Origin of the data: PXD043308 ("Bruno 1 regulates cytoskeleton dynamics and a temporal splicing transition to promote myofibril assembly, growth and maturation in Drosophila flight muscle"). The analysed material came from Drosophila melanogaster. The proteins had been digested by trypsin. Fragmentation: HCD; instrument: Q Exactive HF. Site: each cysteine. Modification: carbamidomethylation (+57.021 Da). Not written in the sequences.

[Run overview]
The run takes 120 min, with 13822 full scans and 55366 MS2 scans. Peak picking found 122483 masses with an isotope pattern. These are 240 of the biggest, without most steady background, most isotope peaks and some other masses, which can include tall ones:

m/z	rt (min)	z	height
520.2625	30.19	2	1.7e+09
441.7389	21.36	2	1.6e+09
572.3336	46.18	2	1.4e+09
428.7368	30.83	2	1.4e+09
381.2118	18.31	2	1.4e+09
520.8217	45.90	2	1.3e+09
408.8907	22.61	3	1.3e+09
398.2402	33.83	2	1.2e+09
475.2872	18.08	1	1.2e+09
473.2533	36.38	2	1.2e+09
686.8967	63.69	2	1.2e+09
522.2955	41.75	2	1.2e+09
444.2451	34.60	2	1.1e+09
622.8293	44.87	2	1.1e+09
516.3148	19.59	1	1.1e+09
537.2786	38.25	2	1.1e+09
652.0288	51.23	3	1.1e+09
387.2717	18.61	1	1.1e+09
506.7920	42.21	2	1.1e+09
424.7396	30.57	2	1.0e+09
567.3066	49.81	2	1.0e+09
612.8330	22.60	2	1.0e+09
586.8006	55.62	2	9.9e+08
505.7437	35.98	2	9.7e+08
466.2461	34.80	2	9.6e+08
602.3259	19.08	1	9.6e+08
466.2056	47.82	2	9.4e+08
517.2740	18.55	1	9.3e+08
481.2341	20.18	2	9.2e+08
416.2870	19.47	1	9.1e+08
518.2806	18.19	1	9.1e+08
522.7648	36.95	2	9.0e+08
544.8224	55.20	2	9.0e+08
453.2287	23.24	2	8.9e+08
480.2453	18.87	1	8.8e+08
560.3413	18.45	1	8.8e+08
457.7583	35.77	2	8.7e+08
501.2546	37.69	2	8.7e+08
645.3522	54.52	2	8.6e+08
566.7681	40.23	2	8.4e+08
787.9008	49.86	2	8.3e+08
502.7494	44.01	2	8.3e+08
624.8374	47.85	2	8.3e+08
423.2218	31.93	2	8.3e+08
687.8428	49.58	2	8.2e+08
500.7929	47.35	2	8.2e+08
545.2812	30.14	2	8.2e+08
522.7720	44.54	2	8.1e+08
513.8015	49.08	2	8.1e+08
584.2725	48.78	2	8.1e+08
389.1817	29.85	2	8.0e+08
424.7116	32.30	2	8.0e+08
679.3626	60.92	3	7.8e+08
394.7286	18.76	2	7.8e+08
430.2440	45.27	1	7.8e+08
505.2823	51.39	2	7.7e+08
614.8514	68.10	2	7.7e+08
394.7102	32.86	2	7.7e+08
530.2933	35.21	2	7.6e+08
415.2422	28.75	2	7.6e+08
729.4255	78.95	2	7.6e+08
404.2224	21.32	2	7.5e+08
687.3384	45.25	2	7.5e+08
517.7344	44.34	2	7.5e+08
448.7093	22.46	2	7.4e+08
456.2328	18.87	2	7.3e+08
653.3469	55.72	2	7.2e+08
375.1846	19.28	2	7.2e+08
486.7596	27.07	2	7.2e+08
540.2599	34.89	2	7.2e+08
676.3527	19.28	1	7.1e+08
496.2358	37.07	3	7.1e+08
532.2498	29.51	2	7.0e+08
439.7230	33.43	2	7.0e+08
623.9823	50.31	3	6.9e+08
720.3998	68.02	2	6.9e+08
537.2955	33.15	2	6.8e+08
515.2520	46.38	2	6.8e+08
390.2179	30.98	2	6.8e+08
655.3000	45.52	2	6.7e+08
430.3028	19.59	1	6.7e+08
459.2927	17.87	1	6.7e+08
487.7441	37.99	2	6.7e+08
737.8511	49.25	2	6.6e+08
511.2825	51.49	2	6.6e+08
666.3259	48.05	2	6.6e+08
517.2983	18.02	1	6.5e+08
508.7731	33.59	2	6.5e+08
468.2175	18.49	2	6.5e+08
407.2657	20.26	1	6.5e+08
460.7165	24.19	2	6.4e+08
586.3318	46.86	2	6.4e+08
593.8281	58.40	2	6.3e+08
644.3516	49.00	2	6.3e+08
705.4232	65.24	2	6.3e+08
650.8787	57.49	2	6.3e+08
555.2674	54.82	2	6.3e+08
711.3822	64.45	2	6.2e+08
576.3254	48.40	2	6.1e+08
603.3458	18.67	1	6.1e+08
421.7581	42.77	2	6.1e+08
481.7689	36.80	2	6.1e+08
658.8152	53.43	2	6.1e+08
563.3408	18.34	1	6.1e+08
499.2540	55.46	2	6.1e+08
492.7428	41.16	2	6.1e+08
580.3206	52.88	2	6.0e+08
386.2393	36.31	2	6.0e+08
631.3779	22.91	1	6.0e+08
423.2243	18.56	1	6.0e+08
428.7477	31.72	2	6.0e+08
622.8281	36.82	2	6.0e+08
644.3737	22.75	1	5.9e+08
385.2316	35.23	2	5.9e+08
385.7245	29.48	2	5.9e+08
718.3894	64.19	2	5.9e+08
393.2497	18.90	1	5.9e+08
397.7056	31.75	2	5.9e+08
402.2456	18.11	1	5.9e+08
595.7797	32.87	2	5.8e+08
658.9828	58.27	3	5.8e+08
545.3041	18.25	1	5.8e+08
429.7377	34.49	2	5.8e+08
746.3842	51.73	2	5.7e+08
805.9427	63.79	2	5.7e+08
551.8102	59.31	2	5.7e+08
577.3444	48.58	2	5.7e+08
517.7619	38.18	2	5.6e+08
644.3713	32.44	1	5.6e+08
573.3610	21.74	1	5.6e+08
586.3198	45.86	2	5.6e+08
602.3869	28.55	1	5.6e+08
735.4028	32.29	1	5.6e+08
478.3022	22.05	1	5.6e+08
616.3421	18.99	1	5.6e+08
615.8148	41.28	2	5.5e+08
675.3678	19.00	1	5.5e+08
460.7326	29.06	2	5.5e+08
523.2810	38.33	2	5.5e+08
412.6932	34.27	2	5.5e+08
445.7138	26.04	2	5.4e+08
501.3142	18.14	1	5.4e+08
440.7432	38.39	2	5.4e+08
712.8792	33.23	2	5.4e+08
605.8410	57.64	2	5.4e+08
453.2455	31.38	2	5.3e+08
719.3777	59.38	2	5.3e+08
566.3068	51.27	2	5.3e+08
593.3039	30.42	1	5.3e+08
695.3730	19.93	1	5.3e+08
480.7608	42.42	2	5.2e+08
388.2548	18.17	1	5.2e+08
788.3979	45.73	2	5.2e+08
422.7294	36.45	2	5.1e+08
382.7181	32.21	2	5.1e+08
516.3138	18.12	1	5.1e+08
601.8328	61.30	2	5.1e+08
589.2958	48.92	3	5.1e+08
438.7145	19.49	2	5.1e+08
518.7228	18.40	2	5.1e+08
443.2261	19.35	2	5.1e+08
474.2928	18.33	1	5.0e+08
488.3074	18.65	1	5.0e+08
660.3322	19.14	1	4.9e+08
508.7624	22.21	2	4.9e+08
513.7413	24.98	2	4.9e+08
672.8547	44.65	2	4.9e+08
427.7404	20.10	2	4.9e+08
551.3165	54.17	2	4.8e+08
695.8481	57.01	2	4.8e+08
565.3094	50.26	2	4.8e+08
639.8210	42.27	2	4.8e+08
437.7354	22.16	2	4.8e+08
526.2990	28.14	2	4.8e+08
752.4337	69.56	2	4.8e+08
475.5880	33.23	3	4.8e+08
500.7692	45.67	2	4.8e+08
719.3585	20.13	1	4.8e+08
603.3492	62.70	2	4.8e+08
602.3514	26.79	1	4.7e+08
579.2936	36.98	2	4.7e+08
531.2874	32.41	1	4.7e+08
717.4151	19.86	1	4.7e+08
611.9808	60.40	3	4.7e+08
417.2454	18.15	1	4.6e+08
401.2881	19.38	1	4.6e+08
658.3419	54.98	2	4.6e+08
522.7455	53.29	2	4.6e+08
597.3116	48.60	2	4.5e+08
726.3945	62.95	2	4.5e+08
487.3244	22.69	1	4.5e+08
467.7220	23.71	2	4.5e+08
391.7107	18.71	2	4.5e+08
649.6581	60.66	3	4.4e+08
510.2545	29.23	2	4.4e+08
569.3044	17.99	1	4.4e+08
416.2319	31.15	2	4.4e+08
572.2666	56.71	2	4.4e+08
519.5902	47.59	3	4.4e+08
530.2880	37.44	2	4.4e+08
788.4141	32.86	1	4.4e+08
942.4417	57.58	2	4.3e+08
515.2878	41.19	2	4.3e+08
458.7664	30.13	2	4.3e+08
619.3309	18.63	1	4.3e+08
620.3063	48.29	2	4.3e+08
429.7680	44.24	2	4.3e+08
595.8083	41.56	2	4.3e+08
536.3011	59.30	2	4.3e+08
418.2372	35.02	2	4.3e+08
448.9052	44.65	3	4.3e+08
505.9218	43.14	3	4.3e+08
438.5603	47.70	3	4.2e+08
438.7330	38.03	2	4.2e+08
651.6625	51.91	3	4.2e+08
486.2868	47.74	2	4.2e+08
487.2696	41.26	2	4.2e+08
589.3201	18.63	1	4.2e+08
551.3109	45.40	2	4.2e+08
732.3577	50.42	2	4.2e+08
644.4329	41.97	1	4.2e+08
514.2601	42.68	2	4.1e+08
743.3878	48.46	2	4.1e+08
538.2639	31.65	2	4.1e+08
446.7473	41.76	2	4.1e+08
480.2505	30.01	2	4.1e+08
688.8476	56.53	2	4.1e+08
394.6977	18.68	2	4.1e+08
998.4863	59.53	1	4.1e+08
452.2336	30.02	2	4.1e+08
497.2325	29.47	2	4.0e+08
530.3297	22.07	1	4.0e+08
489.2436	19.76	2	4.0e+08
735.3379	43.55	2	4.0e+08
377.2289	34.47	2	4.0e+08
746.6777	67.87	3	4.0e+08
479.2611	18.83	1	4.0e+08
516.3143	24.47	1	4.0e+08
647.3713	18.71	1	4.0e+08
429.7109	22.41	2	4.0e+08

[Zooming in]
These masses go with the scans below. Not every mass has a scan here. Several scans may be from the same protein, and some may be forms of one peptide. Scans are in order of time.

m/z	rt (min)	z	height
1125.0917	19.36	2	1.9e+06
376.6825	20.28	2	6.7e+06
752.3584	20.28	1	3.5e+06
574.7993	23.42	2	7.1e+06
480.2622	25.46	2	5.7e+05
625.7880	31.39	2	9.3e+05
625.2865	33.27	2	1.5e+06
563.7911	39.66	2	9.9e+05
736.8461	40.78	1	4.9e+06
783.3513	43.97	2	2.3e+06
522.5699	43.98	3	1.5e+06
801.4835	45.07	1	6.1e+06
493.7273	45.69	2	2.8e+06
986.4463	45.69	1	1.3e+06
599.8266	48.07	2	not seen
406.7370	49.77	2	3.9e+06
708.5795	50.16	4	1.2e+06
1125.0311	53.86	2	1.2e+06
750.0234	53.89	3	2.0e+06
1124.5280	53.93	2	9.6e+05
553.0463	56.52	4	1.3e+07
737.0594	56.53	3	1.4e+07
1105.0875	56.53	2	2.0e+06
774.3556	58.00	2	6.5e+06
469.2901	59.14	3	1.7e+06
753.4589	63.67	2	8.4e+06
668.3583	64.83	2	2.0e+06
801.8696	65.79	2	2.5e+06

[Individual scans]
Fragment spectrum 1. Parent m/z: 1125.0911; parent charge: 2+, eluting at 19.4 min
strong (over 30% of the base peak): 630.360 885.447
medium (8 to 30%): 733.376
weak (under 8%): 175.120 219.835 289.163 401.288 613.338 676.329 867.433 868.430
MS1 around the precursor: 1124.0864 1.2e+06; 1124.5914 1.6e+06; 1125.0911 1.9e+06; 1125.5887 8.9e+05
Marked peaks: nothing assigned
Proposed peptide: unassigned

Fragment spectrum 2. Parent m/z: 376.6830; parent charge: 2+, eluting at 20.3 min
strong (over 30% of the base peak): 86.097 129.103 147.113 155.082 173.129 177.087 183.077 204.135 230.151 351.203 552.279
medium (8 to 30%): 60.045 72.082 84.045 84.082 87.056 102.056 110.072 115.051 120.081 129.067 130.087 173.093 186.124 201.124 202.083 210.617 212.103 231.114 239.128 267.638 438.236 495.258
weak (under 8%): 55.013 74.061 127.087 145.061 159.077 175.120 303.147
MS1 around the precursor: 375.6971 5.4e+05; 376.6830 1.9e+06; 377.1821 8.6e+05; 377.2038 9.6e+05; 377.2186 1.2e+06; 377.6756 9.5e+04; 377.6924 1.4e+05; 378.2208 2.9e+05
Marked peaks:
mz,ion
147.113,y1 +K
204.135,y2 +G
351.203,y3 +F
438.236,y4 +S
495.258,y5 +G
552.279,y6 +G
129.103,y1-H2O
130.087,y1-NH3
186.124,y2-H2O
210.617,y4-H2O^2
239.128,y5-H2O^2
267.638,y6-H2O^2
183.077,b2-H2O
102.056,a1
173.093,a2
202.083,int GGS
60.045,imm. S
84.045,imm. E-H2O
84.082,imm. K-NH3
120.081,imm. F
Proposed peptide: EAGGSFGK
Estimated probability: 0.98
From: ATP synthase F1 subunit epsilon (Dmel\CG34423, E1JGT3)

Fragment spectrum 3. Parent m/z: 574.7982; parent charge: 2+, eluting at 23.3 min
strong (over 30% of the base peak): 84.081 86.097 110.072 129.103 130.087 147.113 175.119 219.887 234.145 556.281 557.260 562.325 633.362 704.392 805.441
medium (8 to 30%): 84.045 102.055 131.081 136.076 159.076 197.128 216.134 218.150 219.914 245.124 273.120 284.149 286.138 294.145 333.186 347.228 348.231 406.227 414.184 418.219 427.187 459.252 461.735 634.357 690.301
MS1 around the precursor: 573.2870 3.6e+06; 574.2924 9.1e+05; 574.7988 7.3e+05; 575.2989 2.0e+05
Marked peaks:
mz,ion
147.113,y1 +K
406.227,y4 +SAT
562.325,y6 +GV
633.362,y7 +A
704.392,y8 +A
805.441,y9 +T
159.076,b2 +AS
273.120,b4 +GG
129.103,y1-H2O
130.087,y1-NH3
427.187,b6-H2O
131.081,a2
245.124,a4
84.081,imm. K-NH3
Proposed peptide: ASGGATAAGVSATK
Estimated probability: 0.99
From: BcDNA.GH02220 (OXA1L, Q9Y171)

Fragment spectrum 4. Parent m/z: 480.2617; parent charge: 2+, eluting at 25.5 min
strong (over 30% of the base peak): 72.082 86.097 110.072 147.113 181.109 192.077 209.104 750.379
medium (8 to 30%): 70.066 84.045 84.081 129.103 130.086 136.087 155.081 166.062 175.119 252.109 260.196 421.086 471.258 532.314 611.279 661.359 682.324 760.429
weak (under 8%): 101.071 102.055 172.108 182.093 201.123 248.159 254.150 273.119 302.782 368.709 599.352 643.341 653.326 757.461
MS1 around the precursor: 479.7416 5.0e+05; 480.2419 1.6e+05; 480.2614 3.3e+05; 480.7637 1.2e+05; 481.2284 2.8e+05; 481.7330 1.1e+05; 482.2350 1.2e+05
Marked peaks:
mz,ion
147.113,y1 +K
260.196,y2 +I
532.314,y5 +SNA
661.359,y6 +E
760.429,y7 +V
129.103,y1-H2O
130.086,y1-NH3
643.341,y6-H2O
182.093,b2-H2O
611.279,b6-H2O
682.324,b7-H2O
101.071,a1
172.108,a2
471.258,precursor-H2O^2
72.082,imm. V
84.045,imm. E-H2O
84.081,imm. K-NH3
86.097,imm. L/I
102.055,imm. E
Proposed peptide: QAVESNAIK
Estimated probability: 0.99
From: IP06473p (Dmel\CG14130, Q9VTP1)

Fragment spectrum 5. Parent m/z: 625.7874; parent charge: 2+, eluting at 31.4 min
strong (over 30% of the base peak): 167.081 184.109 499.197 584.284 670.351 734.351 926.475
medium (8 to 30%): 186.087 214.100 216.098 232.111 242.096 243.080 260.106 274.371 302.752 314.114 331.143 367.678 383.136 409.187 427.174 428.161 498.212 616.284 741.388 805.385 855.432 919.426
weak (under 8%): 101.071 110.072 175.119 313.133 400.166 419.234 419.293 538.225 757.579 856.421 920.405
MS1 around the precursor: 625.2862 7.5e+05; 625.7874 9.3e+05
Marked peaks:
mz,ion
175.119,y1 +R
409.187,y3 +SM(+15.99)
538.225,y4 +E
734.351,y6 +PV
367.678,y6^2
805.385,y7 +A
919.426,y8 +N
260.106,b2 +QM
331.143,b3 +A
670.351,y6-CH4SO
741.388,y7-CH4SO
855.432,y8-CH4SO
242.096,b2-H2O
243.080,b2-NH3
313.133,b3-H2O
314.114,b3-NH3
427.174,b4-H2O
428.161,b4-NH3
498.212,b5-H2O
499.197,b5-NH3
101.071,a1
232.111,a2
616.284,precursor-H2O^2
186.087,int AN
Proposed peptide: QMANAPVESM(+15.99)R selected as M+1
Estimated probability: 0.99
From: BcDNA.GH02220 (OXA1L, Q9Y171)

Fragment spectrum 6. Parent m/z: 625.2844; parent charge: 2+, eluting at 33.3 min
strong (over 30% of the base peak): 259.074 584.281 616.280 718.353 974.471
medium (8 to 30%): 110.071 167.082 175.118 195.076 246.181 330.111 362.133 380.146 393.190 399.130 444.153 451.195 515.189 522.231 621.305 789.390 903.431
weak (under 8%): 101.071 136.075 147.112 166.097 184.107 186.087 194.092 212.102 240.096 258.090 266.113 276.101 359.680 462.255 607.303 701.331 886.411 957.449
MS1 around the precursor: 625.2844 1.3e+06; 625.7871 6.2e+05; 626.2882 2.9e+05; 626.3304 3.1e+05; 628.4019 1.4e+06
Marked peaks:
mz,ion
175.118,y1 +R
393.190,y3 +SM
522.231,y4 +E
621.305,y5 +V
718.353,y6 +P
359.680,y6^2
789.390,y7 +A
903.431,y8 +N
974.471,y9 +A
276.101,b2 +QM(+15.99)
701.331,y6-NH3
886.411,y8-NH3
957.449,y9-NH3
212.102,b2-CH4SO
258.090,b2-H2O
259.074,b2-NH3
330.111,b3-NH3
444.153,b4-NH3
515.189,b5-NH3
101.071,a1
616.280,precursor-H2O^2
186.087,int AN
Proposed peptide: QM(+15.99)ANAPVESMR
Estimated probability: 0.99
From: BcDNA.GH02220 (OXA1L, Q9Y171)

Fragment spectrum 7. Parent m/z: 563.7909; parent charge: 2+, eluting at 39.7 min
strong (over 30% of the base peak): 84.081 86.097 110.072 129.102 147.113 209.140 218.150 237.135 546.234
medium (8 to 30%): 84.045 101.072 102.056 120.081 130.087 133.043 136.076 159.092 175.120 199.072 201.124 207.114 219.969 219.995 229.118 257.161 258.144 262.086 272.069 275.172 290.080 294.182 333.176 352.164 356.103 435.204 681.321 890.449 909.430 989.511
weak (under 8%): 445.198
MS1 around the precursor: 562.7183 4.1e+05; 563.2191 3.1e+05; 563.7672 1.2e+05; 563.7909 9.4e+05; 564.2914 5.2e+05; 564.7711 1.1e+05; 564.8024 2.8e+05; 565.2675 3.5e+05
Marked peaks:
mz,ion
147.113,y1 +K
218.150,y2 +A
333.176,y3 +D
890.449,y8
989.511,y9 +V
237.135,b2 +HV
352.164,b3 +D
681.321,b6 +LSE
909.430,b8 +ID
129.102,y1-H2O
130.087,y1-NH3
201.124,y2-NH3
209.140,a2
229.118,int DL
84.045,imm. E-H2O
84.081,imm. K-NH3
86.097,imm. L/I
102.056,imm. E
110.072,imm. H
Proposed peptide: HVDLSEIDAK
Estimated probability: 0.99
From: Rhea, isoform B (rhea, Q9VSL8)

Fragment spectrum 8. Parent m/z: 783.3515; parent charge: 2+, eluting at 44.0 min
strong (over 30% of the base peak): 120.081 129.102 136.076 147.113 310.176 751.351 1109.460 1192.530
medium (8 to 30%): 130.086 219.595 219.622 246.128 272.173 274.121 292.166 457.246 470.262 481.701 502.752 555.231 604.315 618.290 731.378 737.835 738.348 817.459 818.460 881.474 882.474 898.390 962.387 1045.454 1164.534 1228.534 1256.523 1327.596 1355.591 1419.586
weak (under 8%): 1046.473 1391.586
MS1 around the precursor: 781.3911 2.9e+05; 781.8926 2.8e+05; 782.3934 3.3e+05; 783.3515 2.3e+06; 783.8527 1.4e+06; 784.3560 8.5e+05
Marked peaks:
mz,ion
147.113,y1 +K
310.176,y2 +Y
457.246,y3 +F
604.315,y4 +F
962.387,b8
481.701,b8^2
1109.460,b9 +F
555.231,b9^2
1256.523,b10 +F
1419.586,b11 +Y
129.102,y1-H2O
130.086,y1-NH3
292.166,y2-H2O
898.390,b8-CH4SO
1045.454,b9-CH4SO
1192.530,b10-CH4SO
1355.591,b11-CH4SO
1228.534,a10
751.351,precursor-CH4SO^2
120.081,imm. F
136.076,imm. Y
Proposed peptide: M(+15.99)EAAREEEFFYK
Estimated probability: 0.90
From: ATP synthase F1 subunit epsilon (Dmel\CG34423, E1JGT3)

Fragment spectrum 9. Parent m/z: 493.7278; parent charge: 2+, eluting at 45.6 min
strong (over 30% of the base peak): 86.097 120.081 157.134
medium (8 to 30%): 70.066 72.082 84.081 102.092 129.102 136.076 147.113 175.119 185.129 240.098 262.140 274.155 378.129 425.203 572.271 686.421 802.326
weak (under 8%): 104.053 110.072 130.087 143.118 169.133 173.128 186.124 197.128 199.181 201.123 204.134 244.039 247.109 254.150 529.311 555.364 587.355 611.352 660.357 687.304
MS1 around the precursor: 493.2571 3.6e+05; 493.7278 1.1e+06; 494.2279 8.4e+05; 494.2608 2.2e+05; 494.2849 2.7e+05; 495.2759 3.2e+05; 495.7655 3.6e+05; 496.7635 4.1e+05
Marked peaks:
mz,ion
147.113,y1 +K
262.140,y2 +D
425.203,y3 +Y
572.271,y4 +F
687.304,y5 +D
802.326,y6 +D
185.129,b2 +AL
129.102,y1-H2O
130.087,y1-NH3
157.134,a2
378.129,int DDF
84.081,imm. K-NH3
86.097,imm. L/I
120.081,imm. F
136.076,imm. Y
Proposed peptide: ALDDFYDK
Estimated probability: 0.99
From: V-type proton ATPase catalytic subunit A isoform 2 (Vha68-2, Q27331)

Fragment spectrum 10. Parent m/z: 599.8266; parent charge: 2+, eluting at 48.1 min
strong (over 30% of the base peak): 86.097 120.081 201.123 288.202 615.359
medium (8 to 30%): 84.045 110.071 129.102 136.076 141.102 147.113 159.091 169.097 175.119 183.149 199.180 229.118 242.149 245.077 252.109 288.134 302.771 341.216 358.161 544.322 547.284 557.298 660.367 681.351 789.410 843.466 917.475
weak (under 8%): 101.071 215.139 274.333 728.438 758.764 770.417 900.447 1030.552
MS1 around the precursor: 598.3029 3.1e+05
Marked peaks:
mz,ion
175.119,y1 +R
288.202,y2 +L
547.284,y5 +GSD
660.367,y6 +L
789.410,y7 +E
917.475,y8 +Q
1030.552,y9 +I
169.097,b2 +AP
900.447,y8-NH3
141.102,a2
84.045,imm. E-H2O
86.097,imm. L/I
101.071,imm. Q
Proposed peptide: APIQELGSDLR
Estimated probability: 0.99
From: Rhea, isoform B (rhea, Q9VSL8)
Likely interfering peptide: EDIDIAVQAAR/2 at m/z 600.81, with b2 245.077, b3 358.161, y5 544.322, y6 615.359, y7 728.438, y8 843.466

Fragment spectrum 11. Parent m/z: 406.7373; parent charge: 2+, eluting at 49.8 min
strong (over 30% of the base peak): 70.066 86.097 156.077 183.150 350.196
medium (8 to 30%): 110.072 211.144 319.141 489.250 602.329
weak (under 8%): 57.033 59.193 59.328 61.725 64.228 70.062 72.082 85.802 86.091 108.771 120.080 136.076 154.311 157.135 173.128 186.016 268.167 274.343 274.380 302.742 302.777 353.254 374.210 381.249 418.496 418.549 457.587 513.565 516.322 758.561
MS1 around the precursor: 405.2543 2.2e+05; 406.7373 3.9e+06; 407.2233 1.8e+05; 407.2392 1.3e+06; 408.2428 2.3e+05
Marked peaks:
mz,ion
156.077,y1 +H
319.141,y2 +Y
489.250,y4 +GL
602.329,y5 +L
350.196,y6^2 +P
211.144,b2 +LP
381.249,b4 +LG
183.150,a2
353.254,a4
268.167,int PLG
70.066,imm. P
86.097,imm. L/I
110.072,imm. H
136.076,imm. Y
Proposed peptide: LPLGLYH
Estimated probability: 0.99
From: MIP30002p (Cpr30F-RA, F2FBB9)

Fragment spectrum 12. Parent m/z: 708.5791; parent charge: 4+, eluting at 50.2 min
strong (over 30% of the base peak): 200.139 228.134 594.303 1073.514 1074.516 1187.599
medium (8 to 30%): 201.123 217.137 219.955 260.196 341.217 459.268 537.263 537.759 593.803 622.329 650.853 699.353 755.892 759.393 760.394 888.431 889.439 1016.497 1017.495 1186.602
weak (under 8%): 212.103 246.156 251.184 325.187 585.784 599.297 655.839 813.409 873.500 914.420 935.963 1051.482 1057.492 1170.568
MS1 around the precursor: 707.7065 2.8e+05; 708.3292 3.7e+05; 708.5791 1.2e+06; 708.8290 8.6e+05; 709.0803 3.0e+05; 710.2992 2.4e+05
Marked peaks:
mz,ion
260.196,y2 +IK
914.420,y8
1051.482,y9 +H
201.123,b2 +TV
Proposed peptide: TVEVEAPAHYDFAYSVHDEHTGDIK selected as M+1
Estimated probability: 0.60
From: MIP30002p (Cpr30F-RA, F2FBB9), if the peptide is right

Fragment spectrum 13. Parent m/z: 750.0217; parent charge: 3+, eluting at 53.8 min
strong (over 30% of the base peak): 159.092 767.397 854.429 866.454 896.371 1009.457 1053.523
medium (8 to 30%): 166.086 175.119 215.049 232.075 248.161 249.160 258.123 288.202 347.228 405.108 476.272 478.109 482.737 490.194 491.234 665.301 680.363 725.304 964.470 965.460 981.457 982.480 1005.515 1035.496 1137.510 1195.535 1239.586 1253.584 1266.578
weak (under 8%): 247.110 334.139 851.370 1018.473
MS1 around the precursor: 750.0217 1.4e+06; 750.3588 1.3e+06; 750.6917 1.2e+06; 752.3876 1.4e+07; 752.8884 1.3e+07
Marked peaks:
mz,ion
248.161,y2 +TK
347.228,y3 +V
476.272,y4 +E
680.363,y6 +GF
767.397,y7 +S
854.429,y8 +S
982.480,y9 +Q
1053.523,y10 +A
232.075,b2 +AC
725.304,b7
896.371,b9 +GN
1009.457,b10 +I
1195.535,b11 +W
1266.578,b12 +A
964.470,y9-H2O
965.460,y9-NH3
482.737,y9-H2O^2
981.457,a10
258.123,int WA
334.139,int GFE
159.092,imm. W
Proposed peptide: ACIAGHDGNIWAQSSGFEVTK
Estimated probability: 0.99
From: Profilin (chic, P25843)

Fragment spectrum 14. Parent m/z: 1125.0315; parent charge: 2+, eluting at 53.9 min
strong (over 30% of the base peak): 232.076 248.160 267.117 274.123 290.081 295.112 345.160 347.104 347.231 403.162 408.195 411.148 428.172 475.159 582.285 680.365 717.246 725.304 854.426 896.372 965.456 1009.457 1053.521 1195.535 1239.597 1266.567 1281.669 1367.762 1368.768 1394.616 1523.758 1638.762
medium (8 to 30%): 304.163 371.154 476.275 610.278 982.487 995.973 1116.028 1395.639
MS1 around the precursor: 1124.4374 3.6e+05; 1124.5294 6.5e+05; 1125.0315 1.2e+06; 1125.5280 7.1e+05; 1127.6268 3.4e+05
Marked peaks:
mz,ion
248.160,y2 +TK
347.231,y3 +V
476.275,y4 +E
680.365,y6 +GF
854.426,y8 +SS
982.487,y9 +Q
1053.521,y10 +A
1239.597,y11 +W
1523.758,y14 +GNI
1638.762,y15 +D
232.076,b2 +AC
345.160,b3 +I
610.278,b6 +AGH
725.304,b7 +D
896.372,b9 +GN
1009.457,b10 +I
1195.535,b11 +W
1266.567,b12 +A
1394.616,b13 +Q
965.456,y9-NH3
582.285,a6
1116.028,precursor-NH3^2
274.123,int CI
Proposed peptide: ACIAGHDGNIWAQSSGFEVTK selected as M+1
Estimated probability: 0.99
From: Profilin (chic, P25843)

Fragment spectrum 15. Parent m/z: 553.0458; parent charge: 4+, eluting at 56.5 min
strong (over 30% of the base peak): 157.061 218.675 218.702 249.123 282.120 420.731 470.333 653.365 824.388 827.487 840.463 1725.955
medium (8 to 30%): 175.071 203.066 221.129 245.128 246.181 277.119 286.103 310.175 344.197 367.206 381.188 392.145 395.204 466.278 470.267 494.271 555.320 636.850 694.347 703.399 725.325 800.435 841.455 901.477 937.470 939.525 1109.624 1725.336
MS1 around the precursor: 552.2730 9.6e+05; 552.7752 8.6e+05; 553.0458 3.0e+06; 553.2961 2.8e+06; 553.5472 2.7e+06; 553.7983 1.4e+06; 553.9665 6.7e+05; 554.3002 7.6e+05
Marked peaks:
mz,ion
246.181,y2 +VK
703.399,y6
840.463,y7 +H
420.731,y7^2
939.525,y8 +V
470.267,y8^2
1109.624,y10 +GL
555.320,y10^2
636.850,y11^2 +Y
381.188,b4
494.271,b5 +I
824.388,b9
937.470,b10 +L
466.278,a5
282.120,int GSH
395.204,int GSHI
Proposed peptide: VGSHITGGDLYGLVHENTLVK
Estimated probability: 0.90
From: V-type proton ATPase catalytic subunit A isoform 2 (Vha68-2, Q27331)

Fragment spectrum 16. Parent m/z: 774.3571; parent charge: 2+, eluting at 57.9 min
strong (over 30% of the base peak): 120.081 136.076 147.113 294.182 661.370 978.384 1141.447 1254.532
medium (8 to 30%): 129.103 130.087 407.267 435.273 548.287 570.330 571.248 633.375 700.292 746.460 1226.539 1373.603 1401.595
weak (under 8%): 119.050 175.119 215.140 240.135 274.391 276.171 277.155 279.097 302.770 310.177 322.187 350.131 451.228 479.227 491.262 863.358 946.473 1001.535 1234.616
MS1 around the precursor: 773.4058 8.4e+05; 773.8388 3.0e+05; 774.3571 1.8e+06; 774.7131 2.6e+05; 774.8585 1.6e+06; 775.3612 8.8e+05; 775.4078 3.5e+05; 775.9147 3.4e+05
Marked peaks:
mz,ion
147.113,y1 +K
294.182,y2 +F
407.267,y3 +L
570.330,y4 +Y
571.248,b5
700.292,b6 +E
863.358,b7 +Y
978.384,b8 +D
1141.447,b9 +Y
1254.532,b10 +L
1401.595,b11 +F
129.103,y1-H2O
130.087,y1-NH3
276.171,y2-H2O
277.155,y2-NH3
1226.539,a10
1373.603,a11
279.097,int YD
120.081,imm. F
136.076,imm. Y
Proposed peptide: (+42.01)-GAREDEYDYLFK
Estimated probability: 0.99
From: RH21315p (Rab11, Q8IGH2)

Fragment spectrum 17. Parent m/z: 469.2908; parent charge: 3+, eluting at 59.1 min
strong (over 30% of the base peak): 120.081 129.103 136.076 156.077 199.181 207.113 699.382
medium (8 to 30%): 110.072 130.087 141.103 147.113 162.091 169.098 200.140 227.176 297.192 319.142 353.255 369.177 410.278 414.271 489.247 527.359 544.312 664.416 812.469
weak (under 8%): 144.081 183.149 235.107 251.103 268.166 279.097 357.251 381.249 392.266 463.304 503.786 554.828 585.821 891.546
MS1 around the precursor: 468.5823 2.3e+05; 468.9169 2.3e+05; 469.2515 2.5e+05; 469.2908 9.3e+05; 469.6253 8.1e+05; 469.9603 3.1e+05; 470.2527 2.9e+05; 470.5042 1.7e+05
Against scan 11, the neutral mass is about 593.39 Da heavier. The peaks in common include that scan's y1, y2 and y4.
Marked peaks:
mz,ion
156.077,y1 +H
319.142,y2 +Y
489.247,y4 +GL
699.382,y6 +PL
812.469,y7 +L
554.828,y10^2 +PAK
227.176,b2 +LL
199.181,a2
268.166,int PLG
297.192,int PAK
381.249,int LPLG
410.278,int PAKL
544.312,int PLGLY
110.072,imm. H
136.076,imm. Y
Proposed peptide: LLAPAKLPLGLYH
Estimated probability: 0.99
From: MIP30002p (Cpr30F-RA, F2FBB9)
Likely interfering peptide: SFYDNLHLGPLK/3 at m/z 468.58, with y1 147.113, b2 235.107, y3 357.251, y4 414.271, y5 527.359, y6 664.416, y8 891.546

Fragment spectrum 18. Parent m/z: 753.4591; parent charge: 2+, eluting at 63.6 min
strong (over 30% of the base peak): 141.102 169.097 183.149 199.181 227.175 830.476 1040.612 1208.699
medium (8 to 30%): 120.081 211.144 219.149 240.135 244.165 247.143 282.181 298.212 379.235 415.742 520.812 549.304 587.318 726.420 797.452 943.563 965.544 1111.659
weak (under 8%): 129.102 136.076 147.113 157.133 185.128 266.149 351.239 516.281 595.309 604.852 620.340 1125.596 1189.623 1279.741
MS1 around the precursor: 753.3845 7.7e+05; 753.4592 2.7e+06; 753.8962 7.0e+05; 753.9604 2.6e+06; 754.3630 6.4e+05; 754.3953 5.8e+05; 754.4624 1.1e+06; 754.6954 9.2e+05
Marked peaks:
mz,ion
147.113,y1 +K
244.165,y2 +P
549.304,y5 +YAA
620.340,y6 +A
830.476,y8 +PL
415.742,y8^2
943.563,y9 +L
1040.612,y10 +P
520.812,y10^2
1111.659,y11 +A
1208.699,y12 +P
604.852,y12^2
1279.741,y13 +A
227.175,b2 +LL
298.212,b3 +A
129.102,y1-H2O
199.181,a2
141.102,int AP-CO
157.133,int LA-CO
169.097,int AP
183.149,int PL-CO
185.128,int LA
211.144,int PL
240.135,int APA
266.149,int PAP
282.181,int LAP
379.235,int PAPL
516.281,int PLAYA
587.318,int PLAYAA
136.076,imm. Y
Proposed peptide: LLAPAPLPLAYAAPK
Estimated probability: 0.99
From: MIP30002p (Cpr30F-RA, F2FBB9)

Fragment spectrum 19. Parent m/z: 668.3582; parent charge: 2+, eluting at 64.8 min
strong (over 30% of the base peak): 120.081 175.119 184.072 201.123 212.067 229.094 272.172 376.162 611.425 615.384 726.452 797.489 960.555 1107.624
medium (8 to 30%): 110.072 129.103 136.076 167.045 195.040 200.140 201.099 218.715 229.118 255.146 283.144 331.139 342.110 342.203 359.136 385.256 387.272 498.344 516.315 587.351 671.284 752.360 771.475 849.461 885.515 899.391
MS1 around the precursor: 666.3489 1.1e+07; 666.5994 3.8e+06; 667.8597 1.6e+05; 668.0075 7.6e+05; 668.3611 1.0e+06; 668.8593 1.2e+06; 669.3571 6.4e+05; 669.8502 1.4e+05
Marked peaks:
mz,ion
175.119,y1 +R
272.172,y2 +P
385.256,y3 +L
498.344,y4 +L
611.425,y5 +I
726.452,y6 +D
797.489,y7 +A
960.555,y8 +Y
1107.624,y9 +F
229.094,b2 +NN
376.162,b3 +F
255.146,y2-NH3
212.067,b2-NH3
359.136,b3-NH3
201.099,a2
201.123,int DI-CO
229.118,int DI
342.203,int DIL
120.081,imm. F
136.076,imm. Y
Proposed peptide: NNFYADILLPR
Estimated probability: 0.99
From: IP06473p (Dmel\CG14130, Q9VTP1)

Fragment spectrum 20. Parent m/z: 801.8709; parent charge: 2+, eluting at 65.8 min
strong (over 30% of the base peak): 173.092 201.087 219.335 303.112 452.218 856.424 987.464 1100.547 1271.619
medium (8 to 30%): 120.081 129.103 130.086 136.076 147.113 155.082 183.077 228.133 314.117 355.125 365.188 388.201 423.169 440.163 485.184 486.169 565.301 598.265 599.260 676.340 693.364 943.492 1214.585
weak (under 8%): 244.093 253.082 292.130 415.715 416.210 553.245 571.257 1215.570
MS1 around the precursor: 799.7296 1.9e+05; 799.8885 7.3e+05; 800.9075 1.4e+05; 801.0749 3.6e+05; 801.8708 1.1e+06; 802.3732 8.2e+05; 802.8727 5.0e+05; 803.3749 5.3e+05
Marked peaks:
mz,ion
147.113,y1 +K
365.188,y3 +SM
452.218,y4 +S
565.301,y5 +L
693.364,y6 +Q
856.424,y7 +Y
987.464,y8 +M
1100.547,y9 +I
1214.585,y10 +N
1271.619,y11 +G
201.087,b2 +EA
129.103,y1-H2O
130.086,y1-NH3
676.340,y6-NH3
183.077,b2-H2O
314.117,b3-H2O
485.184,b5-H2O
486.169,b5-NH3
598.265,b6-H2O
173.092,a2
228.133,int NI
292.130,int YQ
303.112,int MGN
423.169,int MYQ
136.076,imm. Y
Proposed peptide: EAMGNIMYQLSSMK
Estimated probability: 0.99
From: V-type proton ATPase catalytic subunit A isoform 2 (Vha68-2, Q27331)

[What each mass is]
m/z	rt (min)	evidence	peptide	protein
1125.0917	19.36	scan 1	unassigned	-
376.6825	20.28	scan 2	EAGGSFGK	ATP synthase F1 subunit epsilon (E1JGT3)
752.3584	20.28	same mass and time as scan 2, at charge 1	EAGGSFGK	ATP synthase F1 subunit epsilon (E1JGT3)
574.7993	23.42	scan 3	ASGGATAAGVSATK	OXA1L
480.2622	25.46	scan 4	QAVESNAIK	IP06473p (Q9VTP1)
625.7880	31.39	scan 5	QMANAPVESM(+15.99)R selected as M+1	OXA1L
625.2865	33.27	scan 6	QM(+15.99)ANAPVESMR	OXA1L
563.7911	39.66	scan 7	HVDLSEIDAK	rhea
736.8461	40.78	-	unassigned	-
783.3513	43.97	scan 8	M(+15.99)EAAREEEFFYK	ATP synthase F1 subunit epsilon (E1JGT3)
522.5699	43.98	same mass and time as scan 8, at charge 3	M(+15.99)EAAREEEFFYK	ATP synthase F1 subunit epsilon (E1JGT3)
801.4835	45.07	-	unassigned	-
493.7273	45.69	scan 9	ALDDFYDK	Vha68-2
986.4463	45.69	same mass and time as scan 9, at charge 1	ALDDFYDK	Vha68-2
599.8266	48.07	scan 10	APIQELGSDLR	rhea
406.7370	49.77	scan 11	LPLGLYH	Cpr30F-RA
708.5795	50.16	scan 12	TVEVEAPAHYDFAYSVHDEHTGDIK selected as M+1 (uncertain)	Cpr30F-RA, if the peptide is right
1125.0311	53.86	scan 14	ACIAGHDGNIWAQSSGFEVTK selected as M+1	chic
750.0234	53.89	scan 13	ACIAGHDGNIWAQSSGFEVTK	chic
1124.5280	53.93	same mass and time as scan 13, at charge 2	ACIAGHDGNIWAQSSGFEVTK	chic
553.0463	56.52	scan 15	VGSHITGGDLYGLVHENTLVK	Vha68-2
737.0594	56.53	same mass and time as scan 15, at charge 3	VGSHITGGDLYGLVHENTLVK	Vha68-2
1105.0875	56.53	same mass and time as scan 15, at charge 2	VGSHITGGDLYGLVHENTLVK	Vha68-2
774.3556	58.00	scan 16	(+42.01)-GAREDEYDYLFK	Rab11
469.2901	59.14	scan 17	LLAPAKLPLGLYH	Cpr30F-RA
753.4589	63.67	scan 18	LLAPAPLPLAYAAPK	Cpr30F-RA
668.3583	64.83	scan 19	NNFYADILLPR	IP06473p (Q9VTP1)
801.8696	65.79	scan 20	EAMGNIMYQLSSMK	Vha68-2

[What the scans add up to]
- Scans 2 and 8: 2 peptides of ATP synthase F1 subunit epsilon (Dmel\CG34423, E1JGT3). These scans cover residues 43-62 of its 85 residues.
- Scans 3, 5 and 6: 2 peptides of BcDNA.GH02220 (OXA1L, Q9Y171). These scans cover residues 65-78 and 248-258 of its 441 residues.
- Scans 4 and 19: 2 peptides of IP06473p (Dmel\CG14130, Q9VTP1). These scans cover residues 20-28 and 200-210 of its 255 residues.
- Scans 7 and 10: 2 peptides of Rhea, isoform B (rhea, Q9VSL8). These scans cover residues 295-304 and 536-546 of its 2836 residues.
- Scans 9, 15 and 20: 3 peptides of V-type proton ATPase catalytic subunit A isoform 2 (Vha68-2, Q27331). These scans cover residues 140-160, 457-464 and 569-582 of its 614 residues.
- Scans 11, 17 and 18: 3 peptides of MIP30002p (Cpr30F-RA, F2FBB9). These scans cover residues 138-165 of its 165 residues. Scan 12 may belong here too.